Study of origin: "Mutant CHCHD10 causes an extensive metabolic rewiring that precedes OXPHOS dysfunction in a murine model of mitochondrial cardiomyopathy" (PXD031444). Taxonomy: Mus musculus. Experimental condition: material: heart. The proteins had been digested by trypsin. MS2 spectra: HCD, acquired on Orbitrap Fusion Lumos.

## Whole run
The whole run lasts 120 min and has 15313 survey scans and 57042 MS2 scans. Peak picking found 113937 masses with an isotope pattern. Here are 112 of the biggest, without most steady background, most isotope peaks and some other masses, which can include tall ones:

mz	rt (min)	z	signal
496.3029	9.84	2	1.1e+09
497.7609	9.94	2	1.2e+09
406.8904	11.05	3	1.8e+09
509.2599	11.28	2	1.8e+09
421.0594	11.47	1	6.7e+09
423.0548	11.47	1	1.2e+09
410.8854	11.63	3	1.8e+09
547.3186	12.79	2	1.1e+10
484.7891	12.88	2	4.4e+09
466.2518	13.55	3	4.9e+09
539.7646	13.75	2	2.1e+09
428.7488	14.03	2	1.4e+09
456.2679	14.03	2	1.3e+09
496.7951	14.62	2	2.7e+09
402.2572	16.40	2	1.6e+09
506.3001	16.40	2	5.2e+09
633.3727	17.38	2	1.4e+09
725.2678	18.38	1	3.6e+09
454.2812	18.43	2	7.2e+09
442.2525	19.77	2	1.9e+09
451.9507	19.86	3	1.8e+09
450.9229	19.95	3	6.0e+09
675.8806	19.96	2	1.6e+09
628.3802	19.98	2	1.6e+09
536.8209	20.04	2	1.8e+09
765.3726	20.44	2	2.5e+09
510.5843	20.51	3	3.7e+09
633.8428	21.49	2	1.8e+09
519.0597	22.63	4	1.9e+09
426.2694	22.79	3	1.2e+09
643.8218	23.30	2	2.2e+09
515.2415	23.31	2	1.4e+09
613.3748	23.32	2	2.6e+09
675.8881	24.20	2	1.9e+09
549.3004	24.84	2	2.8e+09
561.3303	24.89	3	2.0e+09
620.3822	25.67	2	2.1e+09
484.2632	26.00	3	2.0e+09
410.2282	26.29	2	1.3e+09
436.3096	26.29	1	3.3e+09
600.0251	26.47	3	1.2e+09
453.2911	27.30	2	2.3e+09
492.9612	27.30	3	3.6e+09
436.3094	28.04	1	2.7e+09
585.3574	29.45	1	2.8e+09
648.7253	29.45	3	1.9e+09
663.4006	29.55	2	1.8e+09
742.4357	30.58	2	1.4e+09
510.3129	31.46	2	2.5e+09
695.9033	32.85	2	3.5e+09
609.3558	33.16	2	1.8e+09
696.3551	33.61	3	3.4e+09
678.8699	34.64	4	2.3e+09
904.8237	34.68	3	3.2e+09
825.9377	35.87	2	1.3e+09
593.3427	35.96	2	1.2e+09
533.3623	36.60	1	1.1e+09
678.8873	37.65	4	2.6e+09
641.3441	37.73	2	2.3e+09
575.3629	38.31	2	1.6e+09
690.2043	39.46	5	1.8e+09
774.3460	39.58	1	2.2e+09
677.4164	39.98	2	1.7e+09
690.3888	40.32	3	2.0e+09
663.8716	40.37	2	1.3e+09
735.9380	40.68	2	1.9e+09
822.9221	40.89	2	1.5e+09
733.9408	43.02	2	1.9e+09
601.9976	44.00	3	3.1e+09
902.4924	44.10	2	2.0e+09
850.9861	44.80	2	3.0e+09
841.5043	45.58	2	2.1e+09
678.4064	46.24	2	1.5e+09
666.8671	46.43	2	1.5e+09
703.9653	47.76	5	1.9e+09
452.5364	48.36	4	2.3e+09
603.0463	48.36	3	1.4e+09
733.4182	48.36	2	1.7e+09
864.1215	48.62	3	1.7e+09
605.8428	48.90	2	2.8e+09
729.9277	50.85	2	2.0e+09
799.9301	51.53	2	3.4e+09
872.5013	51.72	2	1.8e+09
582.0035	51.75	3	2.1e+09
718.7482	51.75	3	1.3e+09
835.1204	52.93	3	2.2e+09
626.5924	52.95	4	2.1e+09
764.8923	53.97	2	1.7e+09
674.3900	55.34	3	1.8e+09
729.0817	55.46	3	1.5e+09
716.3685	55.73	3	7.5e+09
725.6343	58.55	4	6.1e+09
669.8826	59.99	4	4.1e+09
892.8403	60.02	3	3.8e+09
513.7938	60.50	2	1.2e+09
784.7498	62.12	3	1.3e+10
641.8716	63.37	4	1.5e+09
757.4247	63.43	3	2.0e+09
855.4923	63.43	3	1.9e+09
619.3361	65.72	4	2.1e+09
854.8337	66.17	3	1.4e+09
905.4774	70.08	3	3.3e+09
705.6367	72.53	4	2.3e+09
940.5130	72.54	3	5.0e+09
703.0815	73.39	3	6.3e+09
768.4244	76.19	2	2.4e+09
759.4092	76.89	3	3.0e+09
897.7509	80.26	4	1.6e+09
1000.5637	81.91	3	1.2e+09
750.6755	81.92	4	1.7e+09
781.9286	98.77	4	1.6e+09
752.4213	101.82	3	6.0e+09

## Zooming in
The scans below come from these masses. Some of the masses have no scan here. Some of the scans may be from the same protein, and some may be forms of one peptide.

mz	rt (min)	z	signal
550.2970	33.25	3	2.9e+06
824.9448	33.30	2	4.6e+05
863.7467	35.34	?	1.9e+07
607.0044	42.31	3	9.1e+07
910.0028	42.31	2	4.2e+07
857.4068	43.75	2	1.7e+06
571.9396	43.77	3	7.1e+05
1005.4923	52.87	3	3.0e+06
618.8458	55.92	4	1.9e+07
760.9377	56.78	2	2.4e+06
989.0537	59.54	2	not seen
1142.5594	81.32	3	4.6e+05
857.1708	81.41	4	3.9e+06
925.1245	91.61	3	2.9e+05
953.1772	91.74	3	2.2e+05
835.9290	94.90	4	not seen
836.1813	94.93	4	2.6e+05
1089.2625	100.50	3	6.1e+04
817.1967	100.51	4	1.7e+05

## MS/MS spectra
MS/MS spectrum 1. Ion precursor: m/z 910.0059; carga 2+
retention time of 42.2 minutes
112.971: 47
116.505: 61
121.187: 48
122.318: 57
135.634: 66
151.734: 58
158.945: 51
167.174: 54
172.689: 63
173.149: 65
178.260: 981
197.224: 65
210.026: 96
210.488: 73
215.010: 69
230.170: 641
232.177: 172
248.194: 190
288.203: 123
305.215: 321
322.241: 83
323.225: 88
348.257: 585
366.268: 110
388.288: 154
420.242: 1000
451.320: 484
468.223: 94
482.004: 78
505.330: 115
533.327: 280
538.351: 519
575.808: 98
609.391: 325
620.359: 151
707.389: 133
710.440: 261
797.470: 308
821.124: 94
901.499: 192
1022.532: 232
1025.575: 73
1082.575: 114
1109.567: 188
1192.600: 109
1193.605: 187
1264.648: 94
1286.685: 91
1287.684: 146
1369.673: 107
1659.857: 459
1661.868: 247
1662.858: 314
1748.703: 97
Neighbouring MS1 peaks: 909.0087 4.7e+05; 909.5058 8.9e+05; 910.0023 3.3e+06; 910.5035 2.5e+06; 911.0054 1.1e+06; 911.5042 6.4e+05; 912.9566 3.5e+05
Assignment: (tmtpro)-DLSSSDLSTASK(tmtpro)
P(correct): 0.99
From: Pregnancy zone protein (Pzp, Q61838)
Ion assignments:
451.320,y1
538.351,y2
609.391,y3
710.440,y4
797.470,y5
1025.575,y7
1286.685,y10
420.242,b1
533.327,b2
620.359,b3
707.389,b4
1022.532,b7
1109.567,b8
1192.600,b9-H2O
505.330,a2
901.499,parent-NH3^2
305.215,intact tag

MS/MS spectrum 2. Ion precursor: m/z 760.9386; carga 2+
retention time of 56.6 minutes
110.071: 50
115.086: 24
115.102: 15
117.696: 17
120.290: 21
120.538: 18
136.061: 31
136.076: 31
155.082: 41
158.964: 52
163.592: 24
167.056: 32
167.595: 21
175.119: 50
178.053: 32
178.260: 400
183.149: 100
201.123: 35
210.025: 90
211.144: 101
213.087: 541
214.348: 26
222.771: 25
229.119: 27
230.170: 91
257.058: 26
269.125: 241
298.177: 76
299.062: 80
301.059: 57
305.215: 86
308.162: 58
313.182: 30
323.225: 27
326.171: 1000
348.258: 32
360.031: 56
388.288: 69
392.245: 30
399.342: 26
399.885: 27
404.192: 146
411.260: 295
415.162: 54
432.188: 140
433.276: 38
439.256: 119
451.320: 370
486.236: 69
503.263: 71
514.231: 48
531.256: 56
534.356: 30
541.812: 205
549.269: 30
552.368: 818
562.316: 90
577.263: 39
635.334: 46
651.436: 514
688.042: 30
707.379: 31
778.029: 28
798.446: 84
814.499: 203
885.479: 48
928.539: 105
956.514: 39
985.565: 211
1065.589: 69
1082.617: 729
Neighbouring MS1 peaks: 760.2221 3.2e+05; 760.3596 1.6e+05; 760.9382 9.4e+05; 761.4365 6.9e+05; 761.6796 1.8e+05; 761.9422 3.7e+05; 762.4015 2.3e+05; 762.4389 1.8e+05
Assignment: LPDLPGNYVTK(tmtpro)
P(correct): 0.99
From: Pregnancy zone protein (Pzp, Q61838)
Ion assignments:
451.320,y1
552.368,y2
651.436,y3
814.499,y4
928.539,y5
985.565,y6
1082.617,y7
541.812,y7^2
211.144,b2
326.171,b3
439.256,b4
707.379,b7
534.356,y2-H2O
1065.589,y7-NH3
308.162,b3-H2O
183.149,a2
298.177,a3
411.260,a4
155.082,internal PG
201.123,internal VT
213.087,internal PD
229.119,internal DL
269.125,internal PGN
432.188,internal PGNY
531.256,internal PGNYV
136.076,imm(Y)
305.215,intact tag

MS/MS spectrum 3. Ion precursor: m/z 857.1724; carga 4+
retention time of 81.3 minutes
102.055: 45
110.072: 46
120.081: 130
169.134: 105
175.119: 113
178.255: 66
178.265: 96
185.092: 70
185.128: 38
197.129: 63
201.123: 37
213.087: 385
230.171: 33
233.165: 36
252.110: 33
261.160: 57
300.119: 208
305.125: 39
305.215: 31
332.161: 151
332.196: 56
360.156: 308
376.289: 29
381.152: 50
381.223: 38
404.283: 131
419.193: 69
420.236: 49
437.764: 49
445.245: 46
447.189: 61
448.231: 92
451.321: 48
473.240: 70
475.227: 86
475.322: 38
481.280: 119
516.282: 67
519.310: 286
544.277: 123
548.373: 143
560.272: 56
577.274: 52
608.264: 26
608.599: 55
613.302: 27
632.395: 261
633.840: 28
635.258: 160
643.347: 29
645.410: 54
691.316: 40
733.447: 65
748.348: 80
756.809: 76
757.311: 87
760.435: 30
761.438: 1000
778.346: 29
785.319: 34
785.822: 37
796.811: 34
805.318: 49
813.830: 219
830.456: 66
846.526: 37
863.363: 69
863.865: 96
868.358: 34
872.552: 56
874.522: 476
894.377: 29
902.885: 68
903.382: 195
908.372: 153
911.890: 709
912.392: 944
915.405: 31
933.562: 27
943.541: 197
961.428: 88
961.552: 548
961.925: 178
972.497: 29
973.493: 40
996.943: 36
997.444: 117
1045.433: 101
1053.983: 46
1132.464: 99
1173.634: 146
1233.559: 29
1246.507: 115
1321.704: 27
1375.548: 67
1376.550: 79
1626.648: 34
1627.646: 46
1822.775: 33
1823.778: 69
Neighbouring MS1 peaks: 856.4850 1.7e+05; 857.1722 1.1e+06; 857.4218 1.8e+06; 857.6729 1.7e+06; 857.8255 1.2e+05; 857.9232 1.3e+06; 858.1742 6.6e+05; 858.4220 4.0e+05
Assignment: (tmtpro)-VDLEISPDFLAVPVGGHENSHC(cam)IC(cam)GNER
P(correct): 0.99
From: Pregnancy zone protein (Pzp, Q61838)
Ion assignments:
175.119,y1
475.227,y4
635.258,y5
748.348,y6
908.372,y7
1045.433,y8
1132.464,y9
1246.507,y10
1375.548,y11
756.809,y12^2
785.319,y13^2
1626.648,y14
813.830,y14^2
863.363,y15^2
1822.775,y16
911.890,y16^2
608.264,y16^3
961.428,y17^2
996.943,y18^2
404.283,b1
519.310,b2
632.395,b3
761.438,b4
874.522,b5
961.552,b6
1173.634,b8
805.318,y14-NH3^2
902.885,y16-H2O^2
903.382,y16-NH3^2
943.541,b6-H2O
376.289,a1
733.447,a4
846.526,a5
933.562,a6
169.134,internal VP-CO
185.092,internal SP
185.128,internal LA
197.129,internal VP
201.123,internal IS
213.087,internal PD
233.165,internal FL-CO
252.110,internal GGH
261.160,internal FL
300.119,internal SPD
332.196,internal FLA
360.156,internal PDF
381.152,internal HEN
447.189,internal SPDF
448.231,internal PVGGH
473.240,internal PDFL
544.277,internal PDFLA
577.274,internal PVGGHE
643.347,internal PDFLAV
102.055,imm(E)
110.072,imm(H)
120.081,imm(F)
305.215,intact tag
608.599,y16^3 isotope
757.311,y12^2 isotope
785.822,y13^2 isotope
863.865,y15^2 isotope
912.392,y16^2 isotope
961.925,y17^2 isotope
1376.550,y11 isotope
1627.646,y14 isotope
1823.778,y16 isotope

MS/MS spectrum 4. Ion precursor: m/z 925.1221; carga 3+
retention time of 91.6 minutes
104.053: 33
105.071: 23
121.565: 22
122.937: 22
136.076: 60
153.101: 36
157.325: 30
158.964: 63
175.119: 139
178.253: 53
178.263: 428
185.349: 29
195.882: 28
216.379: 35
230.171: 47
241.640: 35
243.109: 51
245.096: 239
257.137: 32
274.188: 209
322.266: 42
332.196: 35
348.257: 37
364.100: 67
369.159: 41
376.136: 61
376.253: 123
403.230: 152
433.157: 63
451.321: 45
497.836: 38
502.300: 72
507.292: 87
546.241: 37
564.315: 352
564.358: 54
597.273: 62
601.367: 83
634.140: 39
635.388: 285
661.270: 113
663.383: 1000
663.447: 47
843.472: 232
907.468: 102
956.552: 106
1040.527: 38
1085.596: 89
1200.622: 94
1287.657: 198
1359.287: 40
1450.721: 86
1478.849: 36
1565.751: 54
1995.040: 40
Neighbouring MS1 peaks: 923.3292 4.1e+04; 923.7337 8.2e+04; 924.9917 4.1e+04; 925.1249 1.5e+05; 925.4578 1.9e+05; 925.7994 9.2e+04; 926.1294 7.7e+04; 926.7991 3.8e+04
Assignment: (tmtpro)-AMGVPM(ox)MGLDYSDEINQVVEVR
P(correct): 0.95
From: Pregnancy zone protein (Pzp, Q61838)
Ion assignments:
175.119,y1
274.188,y2
403.230,y3
502.300,y4
601.367,y5
843.472,y7
956.552,y8
1085.596,y9
1200.622,y10
1287.657,y11
1450.721,y12
1565.751,y13
376.253,b1
507.292,b2
564.315,b3
663.383,b4
907.468,b6
348.257,a1
635.388,a4
243.109,internal NQ
245.096,internal PM(ox)
376.136,internal PM(ox)M
433.157,internal PM(ox)MG
546.241,internal PM(ox)MGL
661.270,internal PM(ox)MGLD
104.053,imm(M)
136.076,imm(Y)

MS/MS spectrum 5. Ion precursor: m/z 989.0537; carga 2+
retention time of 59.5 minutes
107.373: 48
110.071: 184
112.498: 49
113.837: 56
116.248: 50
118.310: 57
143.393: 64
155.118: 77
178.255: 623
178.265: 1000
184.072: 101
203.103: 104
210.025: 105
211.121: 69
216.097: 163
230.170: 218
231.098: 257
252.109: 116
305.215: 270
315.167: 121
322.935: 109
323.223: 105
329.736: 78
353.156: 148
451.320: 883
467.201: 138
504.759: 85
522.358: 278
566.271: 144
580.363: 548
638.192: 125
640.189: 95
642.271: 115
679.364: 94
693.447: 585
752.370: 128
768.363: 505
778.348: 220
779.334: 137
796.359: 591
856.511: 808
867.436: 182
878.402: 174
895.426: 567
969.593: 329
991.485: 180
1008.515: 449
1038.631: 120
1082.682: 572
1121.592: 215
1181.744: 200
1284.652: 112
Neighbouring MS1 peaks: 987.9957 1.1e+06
Assignment: TEVNTNHVLIYIEK(tmtpro)
P(correct): 0.99
From: Pregnancy zone protein (Pzp, Q61838)
Ion assignments:
451.320,y1
580.363,y2
693.447,y3
856.511,y4
969.593,y5
1082.682,y6
1181.744,y7
231.098,b2
796.359,b7
895.426,b8
1008.515,b9
504.759,b9^2
1121.592,b10
1284.652,b11
642.271,b6-NH3
778.348,b7-H2O
779.334,b7-NH3
878.402,b8-NH3
991.485,b9-NH3
203.103,a2
768.363,a7
867.436,a8
216.097,internal NT
252.109,internal NH
315.167,internal VNT
353.156,internal TNH
467.201,internal NTNH
110.071,imm(H)
305.215,intact tag

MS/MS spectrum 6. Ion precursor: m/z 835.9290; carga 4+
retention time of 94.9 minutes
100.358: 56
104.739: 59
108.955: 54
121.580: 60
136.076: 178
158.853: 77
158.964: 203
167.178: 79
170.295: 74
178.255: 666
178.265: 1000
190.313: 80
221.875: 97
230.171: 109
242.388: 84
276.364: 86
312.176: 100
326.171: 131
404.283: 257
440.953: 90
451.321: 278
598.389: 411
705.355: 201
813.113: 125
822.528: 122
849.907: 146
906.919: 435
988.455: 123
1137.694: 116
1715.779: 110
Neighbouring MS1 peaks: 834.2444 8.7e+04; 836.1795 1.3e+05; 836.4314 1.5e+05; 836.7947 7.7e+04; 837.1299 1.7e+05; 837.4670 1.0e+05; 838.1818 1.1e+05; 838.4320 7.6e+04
Assignment: (tmtpro)-VPLAHPEDMDSSDNYVEPLDTIFK(tmtpro)
P(correct): 0.90
From: Rho GTPase-activating protein 5 (Arhgap5, P97393)
Ion assignments:
451.321,y1
598.389,y2
1137.694,y7
404.283,b1
822.528,b5
705.355,b10^2
849.907,b13^2
906.919,b14^2
988.455,b15^2
326.171,internal VEP
136.076,imm(Y)

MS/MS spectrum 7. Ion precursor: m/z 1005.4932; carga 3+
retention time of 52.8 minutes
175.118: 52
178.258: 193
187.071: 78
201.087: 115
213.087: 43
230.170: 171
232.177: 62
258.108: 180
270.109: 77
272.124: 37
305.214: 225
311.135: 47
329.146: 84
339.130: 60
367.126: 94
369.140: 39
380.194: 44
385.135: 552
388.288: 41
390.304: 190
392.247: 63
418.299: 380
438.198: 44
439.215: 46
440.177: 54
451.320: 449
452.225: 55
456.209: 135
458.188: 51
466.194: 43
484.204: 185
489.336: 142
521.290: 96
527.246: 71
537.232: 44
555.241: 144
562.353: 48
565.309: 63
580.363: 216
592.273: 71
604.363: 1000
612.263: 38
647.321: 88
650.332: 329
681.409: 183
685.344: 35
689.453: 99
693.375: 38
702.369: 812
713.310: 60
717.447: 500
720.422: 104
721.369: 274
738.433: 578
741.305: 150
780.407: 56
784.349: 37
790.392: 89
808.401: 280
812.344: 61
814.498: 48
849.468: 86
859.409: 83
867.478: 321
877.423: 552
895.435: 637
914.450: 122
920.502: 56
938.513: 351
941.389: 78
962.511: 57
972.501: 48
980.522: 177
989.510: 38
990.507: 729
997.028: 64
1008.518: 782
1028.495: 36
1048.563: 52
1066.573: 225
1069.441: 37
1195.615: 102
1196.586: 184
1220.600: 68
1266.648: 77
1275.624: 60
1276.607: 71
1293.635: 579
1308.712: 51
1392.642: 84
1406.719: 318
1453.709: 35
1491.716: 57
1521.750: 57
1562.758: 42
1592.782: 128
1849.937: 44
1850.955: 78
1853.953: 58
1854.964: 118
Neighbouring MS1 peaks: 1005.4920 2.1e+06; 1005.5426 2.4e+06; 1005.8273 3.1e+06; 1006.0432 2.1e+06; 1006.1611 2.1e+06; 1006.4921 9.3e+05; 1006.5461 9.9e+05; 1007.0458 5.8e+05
Assignment: (tmtpro)-SEEASSLPN(deam)GDVAGEAEGAAEGTEK(tmtpro)
P(correct): 0.98
From: SH3 domain-binding glutamic acid-rich protein (Sh3bgr, Q9WUZ7)
Ion assignments:
451.320,y1
580.363,y2
681.409,y3
738.433,y4
867.478,y5
938.513,y6
1066.573,y8
1195.615,y9
1266.648,y10
392.247,b1
521.290,b2
650.332,b3
721.369,b4
808.401,b5
895.435,b6
1008.518,b7
1220.600,b9
1392.642,b11
1491.716,b12
1562.758,b13
562.353,y2-H2O
720.422,y4-H2O
849.468,y5-H2O
920.502,y6-H2O
1048.563,y8-H2O
790.392,b5-H2O
877.423,b6-H2O
990.507,b7-H2O
693.375,a4
780.407,a5
980.522,a7
187.071,internal GE
201.087,internal EA
213.087,internal PN(deam)
258.108,internal AGE
270.109,internal PN(deam)G
272.124,internal GDV
329.146,internal AGEA
385.135,internal PN(deam)GD
484.204,internal PN(deam)GDV
555.241,internal PN(deam)GDVA
305.214,intact tag

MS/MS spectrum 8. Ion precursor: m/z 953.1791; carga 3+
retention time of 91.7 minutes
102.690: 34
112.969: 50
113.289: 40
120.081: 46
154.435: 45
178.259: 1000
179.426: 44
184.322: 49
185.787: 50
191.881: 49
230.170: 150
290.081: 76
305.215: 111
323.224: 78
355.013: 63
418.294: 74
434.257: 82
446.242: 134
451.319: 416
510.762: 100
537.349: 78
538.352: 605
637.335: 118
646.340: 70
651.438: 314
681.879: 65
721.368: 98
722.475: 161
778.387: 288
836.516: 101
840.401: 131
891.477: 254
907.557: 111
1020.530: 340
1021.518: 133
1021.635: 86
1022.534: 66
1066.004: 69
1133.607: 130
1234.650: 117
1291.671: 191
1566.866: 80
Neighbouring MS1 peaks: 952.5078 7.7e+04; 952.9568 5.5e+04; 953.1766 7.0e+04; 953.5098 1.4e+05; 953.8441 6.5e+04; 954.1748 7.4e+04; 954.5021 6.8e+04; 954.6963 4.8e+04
Assignment: (tmtpro)-EEGTGIELTGIGSC(cam)EIANALSK(tmtpro)
P(correct): 0.99
From: Pregnancy zone protein (Pzp, Q61838)
Ion assignments:
451.319,y1
538.352,y2
651.438,y3
722.475,y4
836.516,y5
907.557,y6
1566.866,y12
434.257,b1
721.368,b4
778.387,b5
891.477,b6
1020.530,b7
1133.607,b8
1234.650,b9
1291.671,b10
290.081,internal C(cam)E
305.215,intact tag

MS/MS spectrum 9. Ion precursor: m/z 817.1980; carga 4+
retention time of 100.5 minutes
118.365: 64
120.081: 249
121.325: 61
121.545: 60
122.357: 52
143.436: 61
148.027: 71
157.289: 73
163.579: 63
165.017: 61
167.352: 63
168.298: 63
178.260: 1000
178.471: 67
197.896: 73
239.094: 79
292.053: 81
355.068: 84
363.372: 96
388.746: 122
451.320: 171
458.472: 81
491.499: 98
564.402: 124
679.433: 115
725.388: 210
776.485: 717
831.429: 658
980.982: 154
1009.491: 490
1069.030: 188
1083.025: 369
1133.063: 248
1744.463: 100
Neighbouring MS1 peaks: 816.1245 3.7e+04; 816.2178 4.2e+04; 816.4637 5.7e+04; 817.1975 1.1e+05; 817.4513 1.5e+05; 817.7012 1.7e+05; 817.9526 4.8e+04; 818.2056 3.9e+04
Assignment: (tmtpro)-AEADRIVFENPDPSDGFVLIPDLK(tmtpro)
P(correct): 0.90
From: m7GpppX diphosphatase (Dcps, Q9DAR7)
Ion assignments:
451.320,y1
564.402,y2
679.433,y3
776.485,y4
388.746,y4^2
725.388,b10^2
831.429,b12^2
980.982,b15^2
1009.491,b16^2
1083.025,b17^2
120.081,imm(F)

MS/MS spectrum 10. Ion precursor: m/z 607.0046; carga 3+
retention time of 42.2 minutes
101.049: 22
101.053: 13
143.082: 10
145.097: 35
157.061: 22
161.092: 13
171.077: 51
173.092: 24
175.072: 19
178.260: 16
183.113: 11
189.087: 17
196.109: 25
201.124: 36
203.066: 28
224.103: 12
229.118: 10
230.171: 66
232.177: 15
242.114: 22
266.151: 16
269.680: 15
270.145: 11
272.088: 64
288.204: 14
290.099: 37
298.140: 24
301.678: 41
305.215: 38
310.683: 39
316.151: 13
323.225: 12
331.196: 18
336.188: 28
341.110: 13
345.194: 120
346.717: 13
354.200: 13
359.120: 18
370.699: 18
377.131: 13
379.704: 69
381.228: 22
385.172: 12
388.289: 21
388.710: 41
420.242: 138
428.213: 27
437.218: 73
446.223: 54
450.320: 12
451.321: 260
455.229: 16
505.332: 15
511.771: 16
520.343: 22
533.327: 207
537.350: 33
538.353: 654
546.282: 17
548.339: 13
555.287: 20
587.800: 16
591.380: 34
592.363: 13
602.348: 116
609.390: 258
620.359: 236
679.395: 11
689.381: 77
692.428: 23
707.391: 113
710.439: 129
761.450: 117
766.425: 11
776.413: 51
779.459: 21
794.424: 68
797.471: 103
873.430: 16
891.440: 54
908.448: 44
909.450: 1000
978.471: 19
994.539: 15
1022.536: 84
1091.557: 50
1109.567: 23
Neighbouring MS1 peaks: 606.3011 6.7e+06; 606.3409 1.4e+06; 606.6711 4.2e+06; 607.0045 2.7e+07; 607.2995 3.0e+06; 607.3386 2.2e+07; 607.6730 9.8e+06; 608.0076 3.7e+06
The same neutral mass as scan 1, at another charge and at about the same time. Shared peaks include that scan's b4, b7, b8, y1, y2, y3, y4 and y5.
Assignment: (tmtpro)-DLSSSDLSTASK(tmtpro)
P(correct): 0.99
From: Pregnancy zone protein (Pzp, Q61838)
Ion assignments:
451.321,y1
538.353,y2
269.680,y2^2
609.390,y3
710.439,y4
797.471,y5
420.242,b1
533.327,b2
620.359,b3
707.391,b4
794.424,b5
909.450,b6
1022.536,b7
1109.567,b8
520.343,y2-H2O
591.380,y3-H2O
692.428,y4-H2O
346.717,y4-H2O^2
779.459,y5-H2O
602.348,b3-H2O
689.381,b4-H2O
776.413,b5-H2O
891.440,b6-H2O
1091.557,b8-H2O
505.332,a2
592.363,a3
679.395,a4
766.425,a5
994.539,a7
145.097,internal TA-CO
157.061,internal SS-H2O
161.092,internal ST-CO
171.077,internal ST-H2O
173.092,internal TA
175.072,internal SS
183.113,internal LS-H2O
189.087,internal ST
201.124,internal LS
203.066,internal SD
229.118,internal DL
272.088,internal SSD-H2O
290.099,internal SSD
298.140,internal SDL-H2O
316.151,internal SDL
377.131,internal SSSD
305.215,intact tag

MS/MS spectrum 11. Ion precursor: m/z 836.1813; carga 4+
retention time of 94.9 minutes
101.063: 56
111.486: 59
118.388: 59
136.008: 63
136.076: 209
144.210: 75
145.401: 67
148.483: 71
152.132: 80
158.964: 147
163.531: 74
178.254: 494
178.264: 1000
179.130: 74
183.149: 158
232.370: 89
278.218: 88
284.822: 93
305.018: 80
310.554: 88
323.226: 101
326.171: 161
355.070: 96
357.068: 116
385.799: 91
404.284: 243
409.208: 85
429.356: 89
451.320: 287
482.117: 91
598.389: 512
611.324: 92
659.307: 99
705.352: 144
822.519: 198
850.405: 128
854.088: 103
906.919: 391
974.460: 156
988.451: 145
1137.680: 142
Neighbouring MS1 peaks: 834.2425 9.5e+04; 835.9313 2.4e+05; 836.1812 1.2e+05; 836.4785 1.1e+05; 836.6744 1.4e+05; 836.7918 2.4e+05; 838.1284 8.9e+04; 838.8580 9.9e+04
Assignment: (tmtpro)-VPLAHPEDMDSSDNYVEPLDTIFK(tmtpro) with an M+1 precursor
P(correct): 0.90
From: Rho GTPase-activating protein 5 (Arhgap5, P97393)
Ion assignments:
451.320,y1
598.389,y2
1137.680,y7
404.284,b1
822.519,b5
705.352,b10^2
906.919,b14^2
988.451,b15^2
326.171,internal VEP
136.076,imm(Y)

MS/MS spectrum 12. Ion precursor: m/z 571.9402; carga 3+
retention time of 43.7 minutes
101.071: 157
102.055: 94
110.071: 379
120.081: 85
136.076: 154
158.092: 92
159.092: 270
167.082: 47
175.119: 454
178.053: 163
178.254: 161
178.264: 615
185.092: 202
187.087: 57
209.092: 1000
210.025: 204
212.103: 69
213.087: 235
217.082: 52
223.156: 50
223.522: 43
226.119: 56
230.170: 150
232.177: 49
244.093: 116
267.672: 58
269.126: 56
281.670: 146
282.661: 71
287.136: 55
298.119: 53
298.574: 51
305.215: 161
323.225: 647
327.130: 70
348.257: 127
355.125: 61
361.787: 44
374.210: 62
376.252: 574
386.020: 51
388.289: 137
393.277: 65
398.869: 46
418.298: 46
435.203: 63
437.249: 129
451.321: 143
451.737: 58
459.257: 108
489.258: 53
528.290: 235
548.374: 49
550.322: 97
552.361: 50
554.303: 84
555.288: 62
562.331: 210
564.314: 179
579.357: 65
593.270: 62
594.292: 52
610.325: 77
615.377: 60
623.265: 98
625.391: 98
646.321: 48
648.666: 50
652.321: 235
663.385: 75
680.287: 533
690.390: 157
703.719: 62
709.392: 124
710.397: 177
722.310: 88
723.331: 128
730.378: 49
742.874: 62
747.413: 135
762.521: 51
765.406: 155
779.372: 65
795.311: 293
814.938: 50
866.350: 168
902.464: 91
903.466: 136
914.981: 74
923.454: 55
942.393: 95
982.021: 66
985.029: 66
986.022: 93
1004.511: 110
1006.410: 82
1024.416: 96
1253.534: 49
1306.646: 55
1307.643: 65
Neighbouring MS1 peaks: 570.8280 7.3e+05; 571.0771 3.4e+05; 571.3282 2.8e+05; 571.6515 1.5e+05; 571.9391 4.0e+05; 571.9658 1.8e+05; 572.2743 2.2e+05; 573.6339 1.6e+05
Assignment: (tmtpro)-AWQGTADGGMMER
P(correct): 0.99
From: Scaffold attachment factor B1 (Safb, D3YXK2)
Ion assignments:
175.119,y1
435.203,y3
623.265,y5
680.287,y6
795.311,y7
866.350,y8
1024.416,y10
376.252,b1
562.331,b2
690.390,b3
747.413,b4
158.092,y1-NH3
287.136,y2-NH3
1006.410,y10-H2O
730.378,b4-NH3
902.464,b6-NH3
348.257,a1
244.093,internal ADG
101.071,imm(Q)
102.055,imm(E)
159.092,imm(W)
305.215,intact tag

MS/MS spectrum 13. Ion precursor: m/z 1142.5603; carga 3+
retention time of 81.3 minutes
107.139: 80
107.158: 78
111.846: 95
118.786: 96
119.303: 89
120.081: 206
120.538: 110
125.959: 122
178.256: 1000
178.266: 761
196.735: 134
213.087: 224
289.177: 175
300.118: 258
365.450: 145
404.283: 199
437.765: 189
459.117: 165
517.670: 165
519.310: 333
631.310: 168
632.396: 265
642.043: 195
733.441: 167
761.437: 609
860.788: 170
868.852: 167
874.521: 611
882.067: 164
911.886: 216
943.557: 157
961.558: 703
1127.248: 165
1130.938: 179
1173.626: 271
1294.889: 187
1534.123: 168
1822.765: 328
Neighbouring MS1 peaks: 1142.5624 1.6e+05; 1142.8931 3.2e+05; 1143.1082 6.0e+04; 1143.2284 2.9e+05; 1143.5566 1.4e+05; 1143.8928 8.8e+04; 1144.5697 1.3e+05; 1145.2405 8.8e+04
The same neutral mass as scan 3, in a different charge state and at about the same time. The peaks in common include scan 3's b2, b3, b4, b5, b6, b8, y16 and y16^2.
Assignment: (tmtpro)-VDLEISPDFLAVPVGGHENSHC(cam)IC(cam)GNER
P(correct): 0.90
From: Pregnancy zone protein (Pzp, Q61838)
Ion assignments:
1822.765,y16
911.886,y16^2
404.283,b1
519.310,b2
632.396,b3
761.437,b4
874.521,b5
961.558,b6
1173.626,b8
943.557,b6-H2O
733.441,a4
213.087,internal PD
300.118,internal SPD
120.081,imm(F)

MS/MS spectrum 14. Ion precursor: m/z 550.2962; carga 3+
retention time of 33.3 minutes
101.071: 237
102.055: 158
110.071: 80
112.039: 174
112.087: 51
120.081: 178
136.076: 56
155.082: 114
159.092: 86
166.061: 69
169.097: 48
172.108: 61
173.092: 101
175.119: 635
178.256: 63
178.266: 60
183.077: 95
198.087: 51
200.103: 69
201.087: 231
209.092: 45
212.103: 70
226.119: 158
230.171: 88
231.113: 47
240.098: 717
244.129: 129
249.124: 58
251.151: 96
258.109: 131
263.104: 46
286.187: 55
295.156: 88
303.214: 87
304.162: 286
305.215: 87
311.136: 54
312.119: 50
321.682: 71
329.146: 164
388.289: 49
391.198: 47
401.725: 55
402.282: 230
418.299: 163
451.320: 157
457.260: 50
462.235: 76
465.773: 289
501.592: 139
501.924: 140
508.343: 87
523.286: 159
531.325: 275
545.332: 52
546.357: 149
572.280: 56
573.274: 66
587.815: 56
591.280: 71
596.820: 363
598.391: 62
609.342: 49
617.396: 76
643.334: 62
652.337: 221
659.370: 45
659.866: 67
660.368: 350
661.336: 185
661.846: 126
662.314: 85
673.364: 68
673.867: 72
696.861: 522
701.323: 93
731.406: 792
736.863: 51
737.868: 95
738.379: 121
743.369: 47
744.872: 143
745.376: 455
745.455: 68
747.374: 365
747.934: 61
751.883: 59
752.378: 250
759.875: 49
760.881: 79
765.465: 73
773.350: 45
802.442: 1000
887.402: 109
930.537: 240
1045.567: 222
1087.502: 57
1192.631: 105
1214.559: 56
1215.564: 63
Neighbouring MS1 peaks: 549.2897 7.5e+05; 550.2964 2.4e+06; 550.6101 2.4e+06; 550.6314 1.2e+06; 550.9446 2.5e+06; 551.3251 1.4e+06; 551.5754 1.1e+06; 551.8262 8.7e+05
Assignment: (tmtpro)-LQAQWEREER
P(correct): 0.90
From: Scaffold attachment factor B1 (Safb, D3YXK2)
Ion assignments:
175.119,y1
304.162,y2
295.156,y4^2
418.299,b1
546.357,b2
617.396,b3
745.455,b4
673.364,b8^2
572.280,y4-NH3
701.323,y5-NH3
887.402,y6-NH3
1214.559,y9-NH3
101.071,imm(Q)
102.055,imm(E)
112.087,imm(R-NH3)
159.092,imm(W)
305.215,intact tag
673.867,b8^2 isotope
1215.564,y9-NH3 isotope

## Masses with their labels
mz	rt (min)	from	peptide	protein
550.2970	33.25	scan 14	(tmtpro)-LQAQWEREER	Safb
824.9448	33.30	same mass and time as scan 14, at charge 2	(tmtpro)-LQAQWEREER	Safb
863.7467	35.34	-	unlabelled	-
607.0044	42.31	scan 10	(tmtpro)-DLSSSDLSTASK(tmtpro)	Pzp
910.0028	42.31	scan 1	(tmtpro)-DLSSSDLSTASK(tmtpro)	Pzp
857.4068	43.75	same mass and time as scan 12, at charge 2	(tmtpro)-AWQGTADGGMMER	Safb
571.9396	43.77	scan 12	(tmtpro)-AWQGTADGGMMER	Safb
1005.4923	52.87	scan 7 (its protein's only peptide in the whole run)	(tmtpro)-SEEASSLPN(deam)GDVAGEAEGAAEGTEK(tmtpro)	Sh3bgr (rests on one peptide)
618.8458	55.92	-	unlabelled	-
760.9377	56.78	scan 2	LPDLPGNYVTK(tmtpro)	Pzp
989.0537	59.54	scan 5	TEVNTNHVLIYIEK(tmtpro)	Pzp
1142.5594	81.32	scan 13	(tmtpro)-VDLEISPDFLAVPVGGHENSHC(cam)IC(cam)GNER	Pzp
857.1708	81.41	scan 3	(tmtpro)-VDLEISPDFLAVPVGGHENSHC(cam)IC(cam)GNER	Pzp
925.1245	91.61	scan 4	(tmtpro)-AMGVPM(ox)MGLDYSDEINQVVEVR	Pzp
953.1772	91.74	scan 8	(tmtpro)-EEGTGIELTGIGSC(cam)EIANALSK(tmtpro)	Pzp
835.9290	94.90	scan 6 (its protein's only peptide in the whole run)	(tmtpro)-VPLAHPEDMDSSDNYVEPLDTIFK(tmtpro)	Arhgap5 (rests on one peptide)
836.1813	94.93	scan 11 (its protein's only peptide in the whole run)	(tmtpro)-VPLAHPEDMDSSDNYVEPLDTIFK(tmtpro) with an M+1 precursor	Arhgap5 (rests on one peptide)
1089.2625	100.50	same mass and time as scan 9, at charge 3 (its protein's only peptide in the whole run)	(tmtpro)-AEADRIVFENPDPSDGFVLIPDLK(tmtpro)	Dcps (rests on one peptide)
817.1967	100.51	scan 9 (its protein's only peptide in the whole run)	(tmtpro)-AEADRIVFENPDPSDGFVLIPDLK(tmtpro)	Dcps (rests on one peptide)

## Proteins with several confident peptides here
- Scans 1, 2, 3, 4, 5, 8, 10 and 13: 6 peptides of Pregnancy zone protein (Pzp, Q61838). These scans cover residues 327-348, 719-740, 838-865, 1240-1251, 1323-1333 and 1427-1440 of its 1495 residues.
- Scans 12 and 14: 2 peptides of Scaffold attachment factor B1 (Safb, D3YXK2). These scans cover residues 654-663 and 854-866 of its 937 residues.